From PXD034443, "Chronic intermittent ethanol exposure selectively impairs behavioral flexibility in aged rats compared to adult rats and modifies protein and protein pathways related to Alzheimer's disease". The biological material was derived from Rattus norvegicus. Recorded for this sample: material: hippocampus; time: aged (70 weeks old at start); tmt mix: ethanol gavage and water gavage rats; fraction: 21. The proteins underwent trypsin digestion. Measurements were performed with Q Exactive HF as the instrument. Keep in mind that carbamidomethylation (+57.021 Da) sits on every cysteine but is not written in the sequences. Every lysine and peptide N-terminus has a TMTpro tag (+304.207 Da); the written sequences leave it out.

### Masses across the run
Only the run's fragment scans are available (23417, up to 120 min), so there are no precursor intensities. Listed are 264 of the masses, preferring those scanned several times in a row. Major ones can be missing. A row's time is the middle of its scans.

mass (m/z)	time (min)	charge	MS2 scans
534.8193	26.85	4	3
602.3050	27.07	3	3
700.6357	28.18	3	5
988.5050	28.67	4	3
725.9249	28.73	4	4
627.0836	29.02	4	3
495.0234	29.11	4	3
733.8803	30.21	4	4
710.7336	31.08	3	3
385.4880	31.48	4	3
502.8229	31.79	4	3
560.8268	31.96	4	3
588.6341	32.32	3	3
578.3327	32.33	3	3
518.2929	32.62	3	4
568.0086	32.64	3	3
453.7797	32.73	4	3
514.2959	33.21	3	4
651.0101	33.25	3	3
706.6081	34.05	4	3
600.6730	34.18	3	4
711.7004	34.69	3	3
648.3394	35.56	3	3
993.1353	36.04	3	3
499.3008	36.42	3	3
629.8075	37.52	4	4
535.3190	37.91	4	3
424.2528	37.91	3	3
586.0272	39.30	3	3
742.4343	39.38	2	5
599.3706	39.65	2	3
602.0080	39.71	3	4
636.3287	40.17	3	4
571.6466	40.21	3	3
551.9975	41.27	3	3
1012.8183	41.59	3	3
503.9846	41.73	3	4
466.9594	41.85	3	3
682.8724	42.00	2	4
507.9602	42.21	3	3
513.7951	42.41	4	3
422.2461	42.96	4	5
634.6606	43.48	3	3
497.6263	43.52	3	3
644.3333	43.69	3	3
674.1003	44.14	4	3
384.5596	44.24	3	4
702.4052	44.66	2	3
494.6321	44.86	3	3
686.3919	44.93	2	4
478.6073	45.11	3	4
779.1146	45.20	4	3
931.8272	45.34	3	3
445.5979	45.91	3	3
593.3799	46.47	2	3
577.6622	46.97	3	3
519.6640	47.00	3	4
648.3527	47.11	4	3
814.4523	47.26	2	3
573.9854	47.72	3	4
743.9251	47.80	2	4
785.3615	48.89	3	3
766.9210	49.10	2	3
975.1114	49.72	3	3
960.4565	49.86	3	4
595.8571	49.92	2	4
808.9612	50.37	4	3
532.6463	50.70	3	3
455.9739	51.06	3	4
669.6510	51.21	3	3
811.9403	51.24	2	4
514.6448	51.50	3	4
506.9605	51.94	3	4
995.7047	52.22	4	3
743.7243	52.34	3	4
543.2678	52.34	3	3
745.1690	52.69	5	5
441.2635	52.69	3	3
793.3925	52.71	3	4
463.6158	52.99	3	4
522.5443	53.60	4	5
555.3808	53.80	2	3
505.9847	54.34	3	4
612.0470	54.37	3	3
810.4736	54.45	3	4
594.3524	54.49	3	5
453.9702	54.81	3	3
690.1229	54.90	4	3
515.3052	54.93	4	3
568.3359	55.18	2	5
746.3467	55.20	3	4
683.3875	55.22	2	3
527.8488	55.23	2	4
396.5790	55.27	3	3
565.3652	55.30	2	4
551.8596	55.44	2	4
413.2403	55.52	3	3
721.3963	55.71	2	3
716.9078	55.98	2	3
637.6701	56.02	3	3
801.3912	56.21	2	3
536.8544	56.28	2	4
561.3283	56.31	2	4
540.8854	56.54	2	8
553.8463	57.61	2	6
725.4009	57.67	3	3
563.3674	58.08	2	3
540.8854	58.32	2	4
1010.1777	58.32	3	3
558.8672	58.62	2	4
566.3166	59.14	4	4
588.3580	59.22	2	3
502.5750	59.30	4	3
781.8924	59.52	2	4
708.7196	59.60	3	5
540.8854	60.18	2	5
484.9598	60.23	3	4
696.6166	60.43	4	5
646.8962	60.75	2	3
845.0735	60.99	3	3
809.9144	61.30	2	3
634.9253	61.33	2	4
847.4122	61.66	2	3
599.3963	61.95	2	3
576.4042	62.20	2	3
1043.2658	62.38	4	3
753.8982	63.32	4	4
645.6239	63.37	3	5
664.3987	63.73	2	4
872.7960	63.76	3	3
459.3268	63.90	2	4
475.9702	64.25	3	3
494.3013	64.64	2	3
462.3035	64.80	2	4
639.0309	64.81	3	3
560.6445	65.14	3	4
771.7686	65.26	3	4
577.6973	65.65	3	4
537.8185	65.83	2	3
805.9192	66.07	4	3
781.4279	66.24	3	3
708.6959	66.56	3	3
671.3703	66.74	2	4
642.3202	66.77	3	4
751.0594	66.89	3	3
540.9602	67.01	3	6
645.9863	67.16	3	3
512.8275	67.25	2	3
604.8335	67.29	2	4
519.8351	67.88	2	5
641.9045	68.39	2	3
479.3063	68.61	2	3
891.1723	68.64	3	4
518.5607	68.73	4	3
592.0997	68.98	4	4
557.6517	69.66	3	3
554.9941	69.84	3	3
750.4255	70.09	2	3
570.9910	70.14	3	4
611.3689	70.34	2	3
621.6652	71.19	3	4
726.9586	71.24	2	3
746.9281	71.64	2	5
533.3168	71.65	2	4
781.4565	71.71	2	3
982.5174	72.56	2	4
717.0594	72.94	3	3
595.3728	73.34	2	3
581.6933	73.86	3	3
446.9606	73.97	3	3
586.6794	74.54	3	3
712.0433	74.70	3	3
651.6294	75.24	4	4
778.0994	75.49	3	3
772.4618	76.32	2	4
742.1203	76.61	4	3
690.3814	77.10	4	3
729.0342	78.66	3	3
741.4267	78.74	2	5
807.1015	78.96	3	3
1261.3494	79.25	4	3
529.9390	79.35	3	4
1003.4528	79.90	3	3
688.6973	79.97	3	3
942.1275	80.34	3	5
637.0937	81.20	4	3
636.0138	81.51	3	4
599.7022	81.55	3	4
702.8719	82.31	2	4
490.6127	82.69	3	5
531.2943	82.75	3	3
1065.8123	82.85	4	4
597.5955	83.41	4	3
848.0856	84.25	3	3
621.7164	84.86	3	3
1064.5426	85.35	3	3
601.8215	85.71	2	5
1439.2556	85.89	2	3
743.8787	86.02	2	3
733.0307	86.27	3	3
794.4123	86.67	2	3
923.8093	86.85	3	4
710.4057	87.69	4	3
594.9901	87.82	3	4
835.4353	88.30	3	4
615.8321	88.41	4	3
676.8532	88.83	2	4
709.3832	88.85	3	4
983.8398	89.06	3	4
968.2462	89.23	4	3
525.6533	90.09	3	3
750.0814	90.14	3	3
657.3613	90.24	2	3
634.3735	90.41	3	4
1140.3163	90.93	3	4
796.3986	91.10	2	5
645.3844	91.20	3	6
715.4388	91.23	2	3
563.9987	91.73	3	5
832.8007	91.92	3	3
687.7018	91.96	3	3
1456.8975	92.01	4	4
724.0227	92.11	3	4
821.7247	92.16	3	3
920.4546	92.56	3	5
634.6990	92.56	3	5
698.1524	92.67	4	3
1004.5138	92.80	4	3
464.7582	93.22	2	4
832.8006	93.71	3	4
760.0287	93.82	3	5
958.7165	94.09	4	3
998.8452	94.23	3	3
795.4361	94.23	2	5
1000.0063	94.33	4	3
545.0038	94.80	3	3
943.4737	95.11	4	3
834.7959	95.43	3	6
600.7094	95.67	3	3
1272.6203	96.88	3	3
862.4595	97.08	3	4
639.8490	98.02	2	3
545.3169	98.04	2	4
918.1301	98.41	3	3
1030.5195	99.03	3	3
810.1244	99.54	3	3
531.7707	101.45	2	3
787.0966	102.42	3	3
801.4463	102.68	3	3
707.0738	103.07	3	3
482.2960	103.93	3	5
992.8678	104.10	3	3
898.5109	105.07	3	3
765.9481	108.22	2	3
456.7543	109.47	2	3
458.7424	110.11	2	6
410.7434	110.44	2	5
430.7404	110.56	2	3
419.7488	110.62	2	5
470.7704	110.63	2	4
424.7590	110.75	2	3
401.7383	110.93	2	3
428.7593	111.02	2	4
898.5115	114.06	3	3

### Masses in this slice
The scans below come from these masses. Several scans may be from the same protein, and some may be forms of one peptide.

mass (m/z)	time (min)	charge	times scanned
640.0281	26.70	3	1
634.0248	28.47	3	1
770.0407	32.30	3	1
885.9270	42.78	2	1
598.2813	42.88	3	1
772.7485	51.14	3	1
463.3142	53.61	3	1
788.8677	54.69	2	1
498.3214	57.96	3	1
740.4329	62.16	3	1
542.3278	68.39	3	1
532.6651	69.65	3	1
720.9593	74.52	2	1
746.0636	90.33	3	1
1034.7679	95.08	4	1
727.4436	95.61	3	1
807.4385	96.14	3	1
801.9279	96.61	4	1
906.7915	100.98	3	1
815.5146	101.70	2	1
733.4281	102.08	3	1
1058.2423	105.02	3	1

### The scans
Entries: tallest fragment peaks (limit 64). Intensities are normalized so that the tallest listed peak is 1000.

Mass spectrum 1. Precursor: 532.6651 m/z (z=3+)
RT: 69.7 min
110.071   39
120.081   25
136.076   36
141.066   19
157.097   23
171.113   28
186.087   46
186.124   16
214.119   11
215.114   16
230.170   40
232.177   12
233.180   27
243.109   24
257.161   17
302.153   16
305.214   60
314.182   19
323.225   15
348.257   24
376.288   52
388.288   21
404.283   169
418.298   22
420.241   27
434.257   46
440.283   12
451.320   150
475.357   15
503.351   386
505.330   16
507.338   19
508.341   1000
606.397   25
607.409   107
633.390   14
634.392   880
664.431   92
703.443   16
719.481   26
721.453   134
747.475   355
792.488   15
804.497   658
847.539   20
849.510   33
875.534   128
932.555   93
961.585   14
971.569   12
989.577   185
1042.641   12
Match: VVMLGAGGVGK [near certain, 99%]
Annotated peaks:
int GV 157.097
int LG 171.113
int GAG 186.087
int GGV 214.119
int GAGG 243.109
int MLG 302.153
whole tag 305.214
a1 376.288
b1 404.283
y1 451.320
a2 475.357
b2 503.351
y2 508.341
a3 606.397
y3 607.409
b3 634.392
y4 664.431
a4 719.481
y5 721.453
b4 747.475
y6 792.488
b5 804.497
a6 847.539
y7 849.510
b6 875.534
b7 932.555
a8 961.585
b8-H2O 971.569
b8 989.577

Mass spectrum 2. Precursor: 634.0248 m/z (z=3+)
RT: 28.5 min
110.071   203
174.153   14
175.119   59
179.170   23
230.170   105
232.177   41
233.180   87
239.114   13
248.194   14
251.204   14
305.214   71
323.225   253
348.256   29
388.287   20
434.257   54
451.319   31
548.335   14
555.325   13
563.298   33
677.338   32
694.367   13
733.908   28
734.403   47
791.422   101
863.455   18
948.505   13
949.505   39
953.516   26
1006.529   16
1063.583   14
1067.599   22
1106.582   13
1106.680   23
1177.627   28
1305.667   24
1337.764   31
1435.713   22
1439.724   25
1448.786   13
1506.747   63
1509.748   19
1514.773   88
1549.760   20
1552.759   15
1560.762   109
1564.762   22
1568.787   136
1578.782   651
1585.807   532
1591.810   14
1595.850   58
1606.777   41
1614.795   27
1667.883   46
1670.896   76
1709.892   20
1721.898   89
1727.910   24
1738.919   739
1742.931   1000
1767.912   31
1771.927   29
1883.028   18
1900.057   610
Match: EENKGGED[Dehydrated]K [long shot, 30%] / EENKGGE[Dehydrated]DK [long shot, 10%] / something else [toss-up, 60%]
Annotated peaks (best match):
whole tag 305.214
b1 434.257
y1 451.319
y2 548.335
b4++ 555.325
b2 563.298
b3 677.338
y8++ 733.908
y4 734.403
y5 791.422
y7 1337.764
y8-H2O 1448.786
precursor 1900.057

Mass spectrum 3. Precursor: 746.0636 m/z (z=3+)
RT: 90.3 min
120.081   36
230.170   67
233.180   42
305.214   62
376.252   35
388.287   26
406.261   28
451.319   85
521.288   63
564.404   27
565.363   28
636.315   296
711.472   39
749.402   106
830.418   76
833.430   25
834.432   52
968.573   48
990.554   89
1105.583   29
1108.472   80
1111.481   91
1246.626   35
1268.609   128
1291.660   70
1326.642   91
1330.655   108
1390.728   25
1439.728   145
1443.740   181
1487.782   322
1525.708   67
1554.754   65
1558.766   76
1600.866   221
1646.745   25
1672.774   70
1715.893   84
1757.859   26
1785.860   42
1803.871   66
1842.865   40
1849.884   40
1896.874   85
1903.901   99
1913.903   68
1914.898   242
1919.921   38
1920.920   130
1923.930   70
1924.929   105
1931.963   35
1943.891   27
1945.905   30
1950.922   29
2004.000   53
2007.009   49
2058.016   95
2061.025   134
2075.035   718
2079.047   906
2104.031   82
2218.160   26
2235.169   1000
Match: TDDIPVWDQEFLK plus a sodium ion in place of a proton (+21.982 Da), site not determined [very likely, 90%]
Annotated peaks:
immonium F 120.081
whole tag 305.214
b1 406.261
y1 451.319
b2 521.288
y2 564.404
b3 636.315
y3 711.472
b4 749.402
y5 968.573
y6 1105.583
b8 1268.609
y7 1291.660
y8 1390.728
y9 1487.782
b10 1525.708
y10 1600.866
b11 1672.774
y11 1715.893
a12 1757.859
b12 1785.860

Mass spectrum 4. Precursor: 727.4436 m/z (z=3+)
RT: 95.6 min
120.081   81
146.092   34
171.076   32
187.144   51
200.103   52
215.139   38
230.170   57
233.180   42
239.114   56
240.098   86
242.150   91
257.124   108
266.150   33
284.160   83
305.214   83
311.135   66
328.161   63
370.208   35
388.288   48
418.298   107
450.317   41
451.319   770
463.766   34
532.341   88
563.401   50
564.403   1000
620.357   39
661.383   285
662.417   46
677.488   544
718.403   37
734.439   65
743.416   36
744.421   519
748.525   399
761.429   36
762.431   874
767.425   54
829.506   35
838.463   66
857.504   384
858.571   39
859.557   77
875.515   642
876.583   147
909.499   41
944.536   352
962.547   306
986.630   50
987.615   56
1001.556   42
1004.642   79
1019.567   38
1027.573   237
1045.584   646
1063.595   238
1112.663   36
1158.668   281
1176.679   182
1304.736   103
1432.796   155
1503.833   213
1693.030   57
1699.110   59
Match: LNETISTLQQAILK [near certain, 99%]
Annotated peaks:
int TI-CO 187.144
int QA 200.103
int TI 215.139
int LQ 242.150
int QQ 257.124
whole tag 305.214
int QQA 328.161
int LQQ 370.208
b1 418.298
y1 451.319
b2 532.341
y2 564.403
b3 661.383
y3 677.488
a4 734.439
b4-H2O 744.421
y4 748.525
b4 762.431
b5-H2O 857.504
y5-NH3 859.557
b5 875.515
y5 876.583
b6-H2O 944.536
b6 962.547
y6-NH3 987.615
y6 1004.642
b7-H2O 1045.584
b7 1063.595
b8-H2O 1158.668
b8 1176.679
b9 1304.736
b10 1432.796
b11 1503.833

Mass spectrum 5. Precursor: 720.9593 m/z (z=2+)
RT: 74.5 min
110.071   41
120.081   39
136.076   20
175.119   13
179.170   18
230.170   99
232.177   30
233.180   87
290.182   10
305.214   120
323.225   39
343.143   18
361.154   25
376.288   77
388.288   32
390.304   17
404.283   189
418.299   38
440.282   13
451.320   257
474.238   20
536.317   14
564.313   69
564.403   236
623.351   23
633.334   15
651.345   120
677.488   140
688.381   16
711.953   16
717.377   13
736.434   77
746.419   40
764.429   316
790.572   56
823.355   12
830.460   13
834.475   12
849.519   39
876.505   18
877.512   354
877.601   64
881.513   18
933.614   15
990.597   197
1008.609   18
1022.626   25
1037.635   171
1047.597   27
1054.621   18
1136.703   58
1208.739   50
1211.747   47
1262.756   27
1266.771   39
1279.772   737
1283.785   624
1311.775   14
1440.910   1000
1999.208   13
Match: VCSLILK [near certain, 99%]
Annotated peaks:
whole tag 305.214
int CSL-H2O 343.143
int CSL 361.154
a1 376.288
b1 404.283
y1 451.320
int CSLI 474.238
a2 536.317
b2 564.313
y2 564.403
a3 623.351
b3-H2O 633.334
b3 651.345
y3 677.488
precursor-H2O++ 711.953
a4 736.434
b4-H2O 746.419
b4 764.429
y4 790.572
a5 849.519
b5 877.512
y5 877.601
b6 990.597
y6 1037.635
precursor 1440.910

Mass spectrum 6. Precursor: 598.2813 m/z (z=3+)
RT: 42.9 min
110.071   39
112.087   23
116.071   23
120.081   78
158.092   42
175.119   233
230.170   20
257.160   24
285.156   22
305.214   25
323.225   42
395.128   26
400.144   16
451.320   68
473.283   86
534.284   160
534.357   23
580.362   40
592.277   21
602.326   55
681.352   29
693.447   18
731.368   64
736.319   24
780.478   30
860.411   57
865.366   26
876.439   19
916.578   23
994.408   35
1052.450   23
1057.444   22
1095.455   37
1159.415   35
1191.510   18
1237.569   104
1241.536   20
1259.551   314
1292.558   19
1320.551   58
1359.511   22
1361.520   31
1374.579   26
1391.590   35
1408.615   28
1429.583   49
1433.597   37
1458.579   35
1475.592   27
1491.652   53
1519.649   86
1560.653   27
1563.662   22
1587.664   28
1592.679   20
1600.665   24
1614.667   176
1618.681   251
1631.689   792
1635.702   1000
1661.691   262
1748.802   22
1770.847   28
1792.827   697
Match: NDFTEEEEAQVR and a sodium ion in place of a proton (+21.982 Da), position not fixed by the fragments [very likely, 90%]
Annotated peaks:
immonium R-NH3 112.087
immonium F 120.081
y1-NH3 158.092
y1 175.119
y2-NH3 257.160
whole tag 305.214
y4 473.283
b2 534.284
precursor-H2O+++ 592.277
y5 602.326
b3 681.352
y6 731.368
y7 860.411
y8-NH3 994.408
y9-NH3 1095.455
b7 1191.510
y10-H2O 1241.536
y10 1259.551
a8 1292.558
b8 1320.551
y11 1374.579
b9 1391.590
a10 1491.652
b10 1519.649
precursor 1792.827

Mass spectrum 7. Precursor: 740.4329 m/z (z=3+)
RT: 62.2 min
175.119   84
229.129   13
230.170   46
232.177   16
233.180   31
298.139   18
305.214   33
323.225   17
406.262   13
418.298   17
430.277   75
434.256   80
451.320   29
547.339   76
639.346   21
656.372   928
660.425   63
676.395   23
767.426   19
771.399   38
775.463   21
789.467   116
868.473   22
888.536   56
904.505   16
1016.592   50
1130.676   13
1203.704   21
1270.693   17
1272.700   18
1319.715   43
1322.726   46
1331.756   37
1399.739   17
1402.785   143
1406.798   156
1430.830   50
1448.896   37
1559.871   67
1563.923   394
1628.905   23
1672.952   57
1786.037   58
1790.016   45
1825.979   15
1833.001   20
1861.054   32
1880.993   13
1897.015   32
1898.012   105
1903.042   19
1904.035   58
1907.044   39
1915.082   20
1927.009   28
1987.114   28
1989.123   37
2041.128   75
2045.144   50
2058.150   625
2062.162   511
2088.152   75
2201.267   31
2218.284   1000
Match: EIIEVQKDPEALAR [near certain, 99%]
Annotated peaks:
y1 175.119
y2-NH3 229.129
int PEA 298.139
whole tag 305.214
a1 406.262
y4 430.277
b1 434.256
b2 547.339
y6-NH3 639.346
y6 656.372
b3 660.425
int QKD 676.395
y7 771.399
int VQKD 775.463
b4 789.467
b5 888.536
b6 1016.592
y8 1203.704
y9 1331.756
y10 1430.830
b7 1448.896
y11 1559.871
b8 1563.923
y12 1672.952
y13 1786.037
b10 1790.016
b11 1861.054

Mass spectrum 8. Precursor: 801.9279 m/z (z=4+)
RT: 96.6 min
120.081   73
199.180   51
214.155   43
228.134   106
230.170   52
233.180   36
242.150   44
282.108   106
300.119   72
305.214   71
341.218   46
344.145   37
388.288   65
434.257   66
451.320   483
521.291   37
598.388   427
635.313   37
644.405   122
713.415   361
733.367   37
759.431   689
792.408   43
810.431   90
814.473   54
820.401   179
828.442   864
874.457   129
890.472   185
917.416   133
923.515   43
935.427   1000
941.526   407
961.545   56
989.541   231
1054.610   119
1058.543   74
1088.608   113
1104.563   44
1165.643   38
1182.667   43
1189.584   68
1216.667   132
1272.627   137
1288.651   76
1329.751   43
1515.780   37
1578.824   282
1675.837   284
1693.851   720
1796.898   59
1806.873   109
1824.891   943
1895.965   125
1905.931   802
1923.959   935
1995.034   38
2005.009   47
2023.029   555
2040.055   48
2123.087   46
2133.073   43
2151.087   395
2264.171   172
Match: ESDPSDPNKDMVVQLIDDFK [near certain, 99%]
Annotated peaks:
immonium F 120.081
int QL-CO 214.155
int VQ 228.134
int QL 242.150
int SDP-H2O 282.108
int SDP 300.119
whole tag 305.214
int VQL 341.218
int IDD 344.145
b1 434.257
y1 451.320
b2 521.291
y2 598.388
int PNK 644.405
y3 713.415
b4 733.367
int DPNK 759.431
a5 792.408
y4-H2O 810.431
b5 820.401
y4 828.442
int PNKDM 890.472
b6-H2O 917.416
y5-H2O 923.515
b6 935.427
y5 941.526
int PNKDMV 989.541
y6 1054.610
y7-NH3 1165.643
y7 1182.667
b9 1578.824
b10-H2O 1675.837
b10 1693.851
a11 1796.898
b11-H2O 1806.873
b11 1824.891
a12 1895.965
b12 1923.959
a13 1995.034
b13-H2O 2005.009
b13 2023.029
a14 2123.087
b14-H2O 2133.073
b14 2151.087
b15 2264.171

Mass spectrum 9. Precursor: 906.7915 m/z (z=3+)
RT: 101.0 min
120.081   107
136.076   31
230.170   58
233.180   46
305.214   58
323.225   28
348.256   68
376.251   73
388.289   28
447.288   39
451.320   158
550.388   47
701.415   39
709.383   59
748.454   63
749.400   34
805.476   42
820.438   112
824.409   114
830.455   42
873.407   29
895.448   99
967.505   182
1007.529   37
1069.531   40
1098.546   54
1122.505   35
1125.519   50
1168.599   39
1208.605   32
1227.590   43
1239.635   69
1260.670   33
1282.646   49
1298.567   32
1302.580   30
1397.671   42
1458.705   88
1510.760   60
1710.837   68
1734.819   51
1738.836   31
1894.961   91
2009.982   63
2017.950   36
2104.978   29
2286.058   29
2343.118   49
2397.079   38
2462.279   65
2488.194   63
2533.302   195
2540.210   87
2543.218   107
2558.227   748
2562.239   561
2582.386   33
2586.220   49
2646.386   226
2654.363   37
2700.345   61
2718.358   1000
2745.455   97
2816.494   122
Match: AAFDDAIAELDTLSEESYK with a sodium ion in place of a proton (+21.982 Da) (unlocalised) [very likely, 90%]
Annotated peaks:
immonium F 120.081
immonium Y 136.076
whole tag 305.214
a1 348.256
b1 376.251
b2 447.288
y1 451.320
y3 701.415
b4 709.383
b5 824.409
y4 830.455
b6 895.448
b9 1208.605
y8 1260.670
y9 1397.671
b11 1458.705
y10 1510.760
y12 1710.837
y14 1894.961
y15 2009.982
b16 2017.950
b17 2104.978
y18 2343.118
precursor 2718.358

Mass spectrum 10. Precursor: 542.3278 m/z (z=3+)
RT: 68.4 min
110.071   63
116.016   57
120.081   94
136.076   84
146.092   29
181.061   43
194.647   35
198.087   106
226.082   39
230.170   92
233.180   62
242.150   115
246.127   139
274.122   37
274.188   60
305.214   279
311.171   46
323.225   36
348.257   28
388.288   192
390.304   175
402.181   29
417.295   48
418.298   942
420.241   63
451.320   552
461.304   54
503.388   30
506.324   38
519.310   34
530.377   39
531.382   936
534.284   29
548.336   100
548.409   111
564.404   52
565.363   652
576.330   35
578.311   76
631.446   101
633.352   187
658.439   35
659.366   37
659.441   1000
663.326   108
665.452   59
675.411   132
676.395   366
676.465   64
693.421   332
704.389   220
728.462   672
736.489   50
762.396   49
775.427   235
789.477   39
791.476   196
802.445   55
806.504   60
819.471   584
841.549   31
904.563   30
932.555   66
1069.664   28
Match: ILQCLQNK [near certain, 99%]
Annotated peaks:
int LQ 242.150
int CL-CO 246.127
int CL 274.122
whole tag 305.214
a1 390.304
int LQC 402.181
b1 418.298
y1 451.320
a2 503.388
b2 531.382
y2-NH3 548.336
y2 565.363
a3 631.446
b3 659.441
y3-H2O 675.411
y3-NH3 676.395
y3 693.421
y4-NH3 789.477
a4 791.476
b4-NH3 802.445
y4 806.504
b4 819.471
a5 904.563
b5 932.555

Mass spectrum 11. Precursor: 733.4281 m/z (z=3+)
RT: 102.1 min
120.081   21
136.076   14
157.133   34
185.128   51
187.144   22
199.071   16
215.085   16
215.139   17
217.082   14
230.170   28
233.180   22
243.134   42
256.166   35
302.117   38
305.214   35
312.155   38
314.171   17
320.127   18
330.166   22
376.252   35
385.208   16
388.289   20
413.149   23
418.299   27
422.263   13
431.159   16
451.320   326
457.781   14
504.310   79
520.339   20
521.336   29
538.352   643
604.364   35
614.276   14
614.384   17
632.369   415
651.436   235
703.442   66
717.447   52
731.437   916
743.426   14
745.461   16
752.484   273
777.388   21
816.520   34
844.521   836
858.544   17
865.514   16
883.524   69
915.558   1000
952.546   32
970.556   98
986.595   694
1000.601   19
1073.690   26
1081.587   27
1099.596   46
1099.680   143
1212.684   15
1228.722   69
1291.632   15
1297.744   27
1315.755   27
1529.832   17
Match: AQQVLAALESMTLSK [near certain, 99%]
Annotated peaks:
int LA-CO 157.133
int LA 185.128
int TL-CO 187.144
int ES-H2O 199.071
int TL 215.139
int ES 217.082
int LE 243.134
int LAA 256.166
int SMT-H2O 302.117
whole tag 305.214
int LES-H2O 312.155
int ALE 314.171
int SMT 320.127
int LES 330.166
b1 376.252
int AALE 385.208
y1 451.320
b2 504.310
y2-H2O 520.339
y2 538.352
b3 632.369
y3 651.436
a4 703.442
b4 731.437
y4 752.484
b5 844.521
y5-H2O 865.514
y5 883.524
b6 915.558
y6-H2O 952.546
y6 970.556
b7 986.595
y7-H2O 1081.587
y7 1099.596
b8 1099.680
y8 1212.684
b9 1228.722
b10-H2O 1297.744
b10 1315.755
b12-H2O 1529.832

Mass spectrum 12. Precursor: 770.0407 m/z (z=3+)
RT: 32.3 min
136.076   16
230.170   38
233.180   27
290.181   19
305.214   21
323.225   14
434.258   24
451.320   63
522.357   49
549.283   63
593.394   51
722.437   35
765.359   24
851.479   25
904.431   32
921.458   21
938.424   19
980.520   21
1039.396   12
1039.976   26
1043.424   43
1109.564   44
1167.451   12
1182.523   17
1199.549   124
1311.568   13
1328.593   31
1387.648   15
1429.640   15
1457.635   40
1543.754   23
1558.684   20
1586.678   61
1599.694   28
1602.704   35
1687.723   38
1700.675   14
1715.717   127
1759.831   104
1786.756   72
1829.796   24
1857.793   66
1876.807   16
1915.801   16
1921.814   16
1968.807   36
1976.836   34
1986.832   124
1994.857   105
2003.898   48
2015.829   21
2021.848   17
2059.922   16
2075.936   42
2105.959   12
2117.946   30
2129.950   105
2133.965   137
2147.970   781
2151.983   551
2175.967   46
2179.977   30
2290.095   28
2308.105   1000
Match: EDSERYDEEEEAAK [near certain, 99%]
Annotated peaks:
immonium Y 136.076
whole tag 305.214
b1 434.258
y1 451.320
y2 522.357
b2 549.283
y3 593.394
y4 722.437
b4 765.359
y5 851.479
b5-NH3 904.431
b5 921.458
y6 980.520
y7 1109.564
b7-NH3 1182.523
b7 1199.549
b8-NH3 1311.568
b8 1328.593
y9 1387.648
a9 1429.640
b9 1457.635
y10 1543.754
a10 1558.684
b10 1586.678
a11 1687.723
b11 1715.717
y12 1759.831
b12 1786.756
a13 1829.796
b13 1857.793
precursor 2308.105

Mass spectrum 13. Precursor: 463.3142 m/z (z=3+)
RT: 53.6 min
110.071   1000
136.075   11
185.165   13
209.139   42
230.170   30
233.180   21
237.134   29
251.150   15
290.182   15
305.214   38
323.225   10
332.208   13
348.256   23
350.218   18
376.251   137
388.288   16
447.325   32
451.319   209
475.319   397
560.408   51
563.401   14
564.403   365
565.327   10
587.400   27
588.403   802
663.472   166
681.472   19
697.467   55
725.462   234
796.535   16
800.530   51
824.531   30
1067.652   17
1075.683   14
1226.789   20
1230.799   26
Match: AVLHVLK [near certain, 99%]
Annotated peaks:
immonium H 110.071
int HV-CO 209.139
int HV 237.134
int LH 251.150
whole tag 305.214
a1 348.256
int VLH 350.218
b1 376.251
a2 447.325
y1 451.319
b2 475.319
a3 560.408
y2 564.403
b3 588.403
y3 663.472
a4 697.467
b4 725.462
a5 796.535
y4 800.530
b5 824.531

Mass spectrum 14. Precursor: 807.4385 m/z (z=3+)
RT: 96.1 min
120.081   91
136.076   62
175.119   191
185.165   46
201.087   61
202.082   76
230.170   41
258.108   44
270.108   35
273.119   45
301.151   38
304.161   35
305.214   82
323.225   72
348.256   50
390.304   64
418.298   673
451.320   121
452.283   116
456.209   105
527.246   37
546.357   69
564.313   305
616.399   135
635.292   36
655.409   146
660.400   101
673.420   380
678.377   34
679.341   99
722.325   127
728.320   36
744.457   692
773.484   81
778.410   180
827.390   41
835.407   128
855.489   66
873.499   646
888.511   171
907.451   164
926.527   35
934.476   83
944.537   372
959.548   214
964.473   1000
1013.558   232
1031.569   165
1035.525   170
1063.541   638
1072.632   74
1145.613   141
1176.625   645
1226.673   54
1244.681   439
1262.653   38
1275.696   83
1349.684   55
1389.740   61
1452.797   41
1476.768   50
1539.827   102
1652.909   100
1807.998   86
Match: IPTGAEASNVLVGEVDFLER [near certain, 99%]
Annotated peaks:
immonium F 120.081
y1 175.119
int AE 201.087
int SN 202.082
int GAE 258.108
int ASN 273.119
int SNV 301.151
y2 304.161
whole tag 305.214
a1 390.304
b1 418.298
int PTGAE 456.209
int PTGAEA 527.246
y4 564.313
b3 616.399
b4-H2O 655.409
b4 673.420
y5 679.341
b5 744.457
y6 778.410
b6-H2O 855.489
b6 873.499
y7 907.451
b7-H2O 926.527
b7 944.537
y8 964.473
b8-H2O 1013.558
b8 1031.569
y9 1063.541
b9 1145.613
y10 1176.625
b10-H2O 1226.673
b10 1244.681
y11 1275.696
y12 1389.740
y13 1476.768

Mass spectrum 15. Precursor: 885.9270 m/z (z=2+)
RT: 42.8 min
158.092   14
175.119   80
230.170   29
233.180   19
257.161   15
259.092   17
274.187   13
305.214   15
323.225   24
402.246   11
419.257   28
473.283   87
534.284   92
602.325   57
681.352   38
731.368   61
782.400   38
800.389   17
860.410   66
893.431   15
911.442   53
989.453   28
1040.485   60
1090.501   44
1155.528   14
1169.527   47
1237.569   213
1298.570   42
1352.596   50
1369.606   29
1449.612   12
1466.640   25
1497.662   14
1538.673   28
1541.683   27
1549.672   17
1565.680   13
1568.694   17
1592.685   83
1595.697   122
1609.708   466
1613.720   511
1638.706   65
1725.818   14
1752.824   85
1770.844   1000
Compared with scan 6, this peptide measures about 21.98 Da lighter. Shared peaks include that scan's b2, b3, y1, y4, y5, y6 and y7. Shifted by that mass: that scan's b7 to 1169.527, b8 to 1298.570, b9 to 1369.606, b10 to 1497.662, y10 to 1237.569.
Match: NDFTEEEEAQVR [near certain, 99%]
Annotated peaks:
y1-NH3 158.092
y1 175.119
y2-NH3 257.161
y2 274.187
whole tag 305.214
y3 402.246
b1 419.257
y4 473.283
b2 534.284
y5 602.325
b3 681.352
y6 731.368
b4 782.400
y7 860.410
b5-H2O 893.431
b5 911.442
y8 989.453
b6 1040.485
y9 1090.501
b7 1169.527
y10 1237.569
b8 1298.570
y11 1352.596
b9 1369.606
b10 1497.662
precursor 1770.844

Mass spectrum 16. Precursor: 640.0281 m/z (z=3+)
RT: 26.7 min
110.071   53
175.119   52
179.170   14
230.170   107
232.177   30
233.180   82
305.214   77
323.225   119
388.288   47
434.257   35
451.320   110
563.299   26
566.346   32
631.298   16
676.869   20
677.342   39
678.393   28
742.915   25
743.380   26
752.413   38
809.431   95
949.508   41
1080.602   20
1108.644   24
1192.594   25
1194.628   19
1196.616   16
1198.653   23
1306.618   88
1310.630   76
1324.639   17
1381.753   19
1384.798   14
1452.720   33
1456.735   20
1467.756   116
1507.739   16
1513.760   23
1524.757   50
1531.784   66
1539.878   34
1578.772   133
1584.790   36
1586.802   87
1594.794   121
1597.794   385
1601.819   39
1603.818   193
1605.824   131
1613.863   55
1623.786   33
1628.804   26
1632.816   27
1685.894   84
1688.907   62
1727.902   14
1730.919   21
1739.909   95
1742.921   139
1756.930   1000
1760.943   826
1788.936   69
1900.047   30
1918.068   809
Match: EENKGGEDK [very likely, 90%]
Annotated peaks:
whole tag 305.214
b1 434.257
y1 451.320
b2 563.299
y2 566.346
b7++ 676.869
b3 677.342
y7++ 678.393
y8++ 742.915
y4 752.413
y5 809.431
b8 1467.756
precursor 1918.068

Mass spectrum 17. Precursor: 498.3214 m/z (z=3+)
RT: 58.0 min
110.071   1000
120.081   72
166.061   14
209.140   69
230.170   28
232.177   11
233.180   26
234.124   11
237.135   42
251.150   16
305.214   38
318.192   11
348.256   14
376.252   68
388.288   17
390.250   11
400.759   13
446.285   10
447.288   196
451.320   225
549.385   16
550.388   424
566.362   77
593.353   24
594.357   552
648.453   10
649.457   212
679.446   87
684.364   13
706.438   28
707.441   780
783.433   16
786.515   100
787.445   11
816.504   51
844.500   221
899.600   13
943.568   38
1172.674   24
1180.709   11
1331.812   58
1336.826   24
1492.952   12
Match: AAFLHVVK [near certain, 99%]
Annotated peaks:
immonium H 110.071
immonium F 120.081
int HV-CO 209.140
int HV 237.135
int LH 251.150
whole tag 305.214
a1 348.256
b1 376.252
b2 447.288
y1 451.320
y2 550.388
a3 566.362
b3 594.357
y3 649.457
a4 679.446
b4 707.441
y4 786.515
a5 816.504
b5 844.500
y5 899.600
b6 943.568
precursor 1492.952

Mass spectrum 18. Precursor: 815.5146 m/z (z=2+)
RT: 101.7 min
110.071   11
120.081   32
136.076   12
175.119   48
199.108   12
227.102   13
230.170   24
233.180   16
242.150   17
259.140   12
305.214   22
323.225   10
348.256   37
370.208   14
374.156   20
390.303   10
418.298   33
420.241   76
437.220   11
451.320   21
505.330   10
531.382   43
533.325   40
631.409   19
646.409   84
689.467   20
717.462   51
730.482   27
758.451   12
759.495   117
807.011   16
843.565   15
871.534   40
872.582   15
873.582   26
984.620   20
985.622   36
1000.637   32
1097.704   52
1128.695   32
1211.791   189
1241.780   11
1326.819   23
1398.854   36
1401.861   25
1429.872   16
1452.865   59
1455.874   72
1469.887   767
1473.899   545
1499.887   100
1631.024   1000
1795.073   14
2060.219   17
Match: DLLILQQLLTR [near certain, 99%]
Annotated peaks:
y1 175.119
y2-NH3 259.140
whole tag 305.214
b1 420.241
a2 505.330
b2 533.325
b3 646.409
y6 758.451
b4 759.495
y7 871.534
b5 872.582
y8 984.620
b6 1000.637
y9 1097.704
b7 1128.695
b8 1241.780

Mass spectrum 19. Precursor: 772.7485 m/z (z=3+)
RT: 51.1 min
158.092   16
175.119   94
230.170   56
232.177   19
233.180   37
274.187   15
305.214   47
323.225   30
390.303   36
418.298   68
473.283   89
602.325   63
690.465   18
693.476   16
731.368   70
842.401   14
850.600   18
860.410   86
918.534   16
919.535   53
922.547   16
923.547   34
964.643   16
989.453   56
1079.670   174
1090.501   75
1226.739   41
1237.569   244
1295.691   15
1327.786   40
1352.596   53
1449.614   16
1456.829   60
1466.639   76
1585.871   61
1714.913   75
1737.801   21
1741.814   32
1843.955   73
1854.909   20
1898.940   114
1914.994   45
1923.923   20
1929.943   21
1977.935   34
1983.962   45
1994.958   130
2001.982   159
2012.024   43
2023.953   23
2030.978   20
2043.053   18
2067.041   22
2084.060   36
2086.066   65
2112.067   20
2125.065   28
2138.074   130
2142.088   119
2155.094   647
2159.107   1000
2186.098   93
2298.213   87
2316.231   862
Compared with scan 15, this peptide measures about 545.38 Da heavier. Shared peaks include that scan's y4, y5, y6, y7, y8, y9, y10 and y11. Moved by the same mass: that scan's b1 to 964.643 (b3 here), b2 to 1079.670 (b4 here), b3 to 1226.739 (b5 here), b4 to 1327.786 (b6 here), b5 to 1456.829 (b7 here).
Match: IKNDFTEEEEAQVR [near certain, 99%]
Annotated peaks:
y1-NH3 158.092
y1 175.119
y2 274.187
whole tag 305.214
a1 390.303
b1 418.298
y4 473.283
y5 602.325
y6 731.368
y7-H2O 842.401
b2 850.600
y7 860.410
b3 964.643
y8 989.453
b4 1079.670
y9 1090.501
b5 1226.739
y10 1237.569
b6 1327.786
y11 1352.596
y12-NH3 1449.614
b7 1456.829
y12 1466.639
b8 1585.871
b9 1714.913
b10 1843.955
y13 1898.940
b11 1914.994
b12 2043.053
precursor 2316.231

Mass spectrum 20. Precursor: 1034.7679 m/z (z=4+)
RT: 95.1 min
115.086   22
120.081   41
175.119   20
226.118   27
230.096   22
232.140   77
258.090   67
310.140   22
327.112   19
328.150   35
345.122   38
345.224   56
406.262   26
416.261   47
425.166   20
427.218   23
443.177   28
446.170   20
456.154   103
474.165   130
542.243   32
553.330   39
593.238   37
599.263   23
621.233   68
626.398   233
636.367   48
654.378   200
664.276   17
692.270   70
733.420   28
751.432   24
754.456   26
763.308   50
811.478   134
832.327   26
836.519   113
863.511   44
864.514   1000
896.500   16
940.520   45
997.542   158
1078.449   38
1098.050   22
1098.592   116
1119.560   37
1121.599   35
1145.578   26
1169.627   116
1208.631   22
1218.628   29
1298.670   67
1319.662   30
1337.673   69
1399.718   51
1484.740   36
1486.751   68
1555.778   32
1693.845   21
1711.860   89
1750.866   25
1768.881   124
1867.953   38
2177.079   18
Match: TFTPIPCSEFAASIDPTEVGPQSTEATGEGQPLALGR [near certain, 99%]
Annotated peaks:
immonium F 120.081
y1 175.119
int PQ 226.118
int PC-CO 230.096
y2 232.140
int PC 258.090
int PTE-H2O 310.140
int PCS-H2O 327.112
int PTE 328.150
int PCS 345.122
y3 345.224
b1 406.262
y4 416.261
int IDPT 427.218
int DPTE 443.177
int PCSE 474.165
b2 553.330
int PCSEF 621.233
y6 626.398
b3-H2O 636.367
b3 654.378
int PCSEFA 692.270
b4-H2O 733.420
b4 751.432
y7 754.456
y8 811.478
a5 836.519
b5 864.514
y9 940.520
y10 997.542
y22++ 1098.050
y11 1098.592
b7 1121.599
y12 1169.627
b8 1208.631
y13 1298.670
b9-H2O 1319.662
b9 1337.673
y14 1399.718
b10 1484.740
y15 1486.751
b11 1555.778
y17-H2O 1693.845
y17 1711.860
y18-H2O 1750.866
y18 1768.881
y19 1867.953
y22-H2O 2177.079

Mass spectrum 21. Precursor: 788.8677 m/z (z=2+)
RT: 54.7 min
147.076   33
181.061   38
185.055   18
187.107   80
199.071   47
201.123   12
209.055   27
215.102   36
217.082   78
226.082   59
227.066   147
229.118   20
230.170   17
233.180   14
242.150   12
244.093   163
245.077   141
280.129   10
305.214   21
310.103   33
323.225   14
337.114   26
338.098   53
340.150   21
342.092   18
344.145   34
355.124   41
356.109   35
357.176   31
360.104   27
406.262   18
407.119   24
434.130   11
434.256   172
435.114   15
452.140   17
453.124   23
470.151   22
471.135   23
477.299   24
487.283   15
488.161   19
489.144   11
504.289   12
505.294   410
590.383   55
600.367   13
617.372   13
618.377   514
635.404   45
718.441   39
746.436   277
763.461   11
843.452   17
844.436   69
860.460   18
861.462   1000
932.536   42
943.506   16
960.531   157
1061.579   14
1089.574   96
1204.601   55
Match: EALQDVEDEN[Ammonia-loss]Q [likely, 70%] / something else [long shot, 30%]
Annotated peaks:
y1 147.076
int DV-CO 187.107
int VE-CO 201.123
int DV 215.102
int ED-CO 217.082
y2-H2O 226.082
y2-NH3 227.066
int VE 229.118
int LQ 242.150
y2 244.093
int ED 245.077
whole tag 305.214
int DEN[Ammonia-loss] 342.092
int DVE 344.145
y3-H2O 355.124
y3-NH3 356.109
int LQD 357.176
a1 406.262
b1 434.256
y4-H2O 470.151
y4-NH3 471.135
a2 477.299
b2-H2O 487.283
y4 488.161
b2 505.294
a3 590.383
b3-H2O 600.367
b3 618.377
a4 718.441
b4 746.436
b5-H2O 843.452
b5-NH3 844.436
b5 861.462
a6 932.536
b6-NH3 943.506
b6 960.531
a7 1061.579
b7 1089.574
b8 1204.601

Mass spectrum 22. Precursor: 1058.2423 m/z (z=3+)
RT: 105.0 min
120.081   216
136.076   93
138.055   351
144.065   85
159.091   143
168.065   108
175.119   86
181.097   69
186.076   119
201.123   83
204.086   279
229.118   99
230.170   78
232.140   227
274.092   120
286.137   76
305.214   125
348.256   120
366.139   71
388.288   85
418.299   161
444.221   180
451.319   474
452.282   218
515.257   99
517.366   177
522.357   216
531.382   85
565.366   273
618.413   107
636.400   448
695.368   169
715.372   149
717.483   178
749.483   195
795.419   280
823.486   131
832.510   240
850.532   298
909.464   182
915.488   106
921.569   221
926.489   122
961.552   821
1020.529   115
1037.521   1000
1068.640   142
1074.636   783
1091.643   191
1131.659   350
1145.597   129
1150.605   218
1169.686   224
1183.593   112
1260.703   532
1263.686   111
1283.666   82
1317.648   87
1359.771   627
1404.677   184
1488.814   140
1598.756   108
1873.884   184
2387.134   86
Match: LVTVDEIGEVEESADITFATLNAK [near certain, 99%]
Annotated peaks:
immonium F 120.081
int VT 201.123
int EV 229.118
int GEV 286.137
whole tag 305.214
b1 418.299
y1 451.319
y6-H2O++ 452.282
b2 517.366
y2 522.357
b3 618.413
y3 636.400
b4 717.483
y4 749.483
b5 832.510
y5 850.532
y6 921.569
b6 961.552
y7 1068.640
b7 1074.636
b8 1131.659
y8 1169.686
b9 1260.703
b10 1359.771
b11 1488.814

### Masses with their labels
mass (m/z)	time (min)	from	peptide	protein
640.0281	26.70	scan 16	EENKGGEDK	Ywhae
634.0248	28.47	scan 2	EENKGGED[Dehydrated]K (only a guess)	Ywhae, if the peptide is right
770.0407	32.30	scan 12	EDSERYDEEEEAAK	Gys1
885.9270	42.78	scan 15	NDFTEEEEAQVR	Skp1
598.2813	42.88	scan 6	NDFTEEEEAQVR and a sodium ion in place of a proton (+21.982 Da), position not fixed by the fragments	Skp1
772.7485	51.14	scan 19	IKNDFTEEEEAQVR	Skp1
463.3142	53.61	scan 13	AVLHVLK	Epg5
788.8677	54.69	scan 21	EALQDVEDEN[Ammonia-loss]Q (uncertain)	Ywhae, if the peptide is right
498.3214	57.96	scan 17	AAFLHVVK	Camsap1
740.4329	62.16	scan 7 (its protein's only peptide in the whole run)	EIIEVQKDPEALAR	Appl2 (rests on one peptide)
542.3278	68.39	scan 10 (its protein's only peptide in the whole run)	ILQCLQNK	Abhd4 (rests on one peptide)
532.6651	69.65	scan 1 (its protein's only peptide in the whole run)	VVMLGAGGVGK	Rit2 (rests on one peptide)
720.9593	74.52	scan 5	VCSLILK	Camsap1
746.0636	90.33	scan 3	TDDIPVWDQEFLK with a sodium ion in place of a proton (+21.982 Da); the site is not settled	Skp1
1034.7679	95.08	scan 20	TFTPIPCSEFAASIDPTEVGPQSTEATGEGQPLALGR	Camsap1
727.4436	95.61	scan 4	LNETISTLQQAILK	Camsap1
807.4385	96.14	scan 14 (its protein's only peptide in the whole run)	IPTGAEASNVLVGEVDFLER	Slc4a7 (rests on one peptide)
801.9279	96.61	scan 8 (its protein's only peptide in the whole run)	ESDPSDPNKDMVVQLIDDFK	Srpk2 (rests on one peptide)
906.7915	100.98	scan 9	AAFDDAIAELDTLSEESYK + a sodium ion in place of a proton (+21.982 Da) (site open)	Ywhae
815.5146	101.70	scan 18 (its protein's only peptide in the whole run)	DLLILQQLLTR	Nup160 (rests on one peptide)
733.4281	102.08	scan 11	AQQVLAALESMTLSK	Epg5
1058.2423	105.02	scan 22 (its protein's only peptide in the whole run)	LVTVDEIGEVEESADITFATLNAK	Zfp638 (rests on one peptide)

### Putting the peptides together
- Scans 3, 6, 15 and 19: 3 peptides of S-phase kinase-associated protein 1 (Skp1, Q6PEC4). These scans cover residues 82-94 and 141-154 of its 163 residues.
- Scans 4, 5, 17 and 20: 4 peptides of Calmodulin-regulated spectrin-associated protein 1 (Camsap1, D3Z8E6). These scans cover residues 90-96, 670-706, 930-937 and 1037-1050 of its 1604 residues.
- Scans 9 and 16: 2 peptides of 14-3-3 protein epsilon (Ywhae, P62260). These scans cover residues 70-78 and 197-215 of its 255 residues. Scans 2 and 21 may belong here too.
- Scans 11 and 13: 2 peptides of Ectopic P-granules 5 autophagy tethering factor (Epg5, A0A0G2JZ84). These scans cover residues 689-695 and 2513-2527 of its 2575 residues.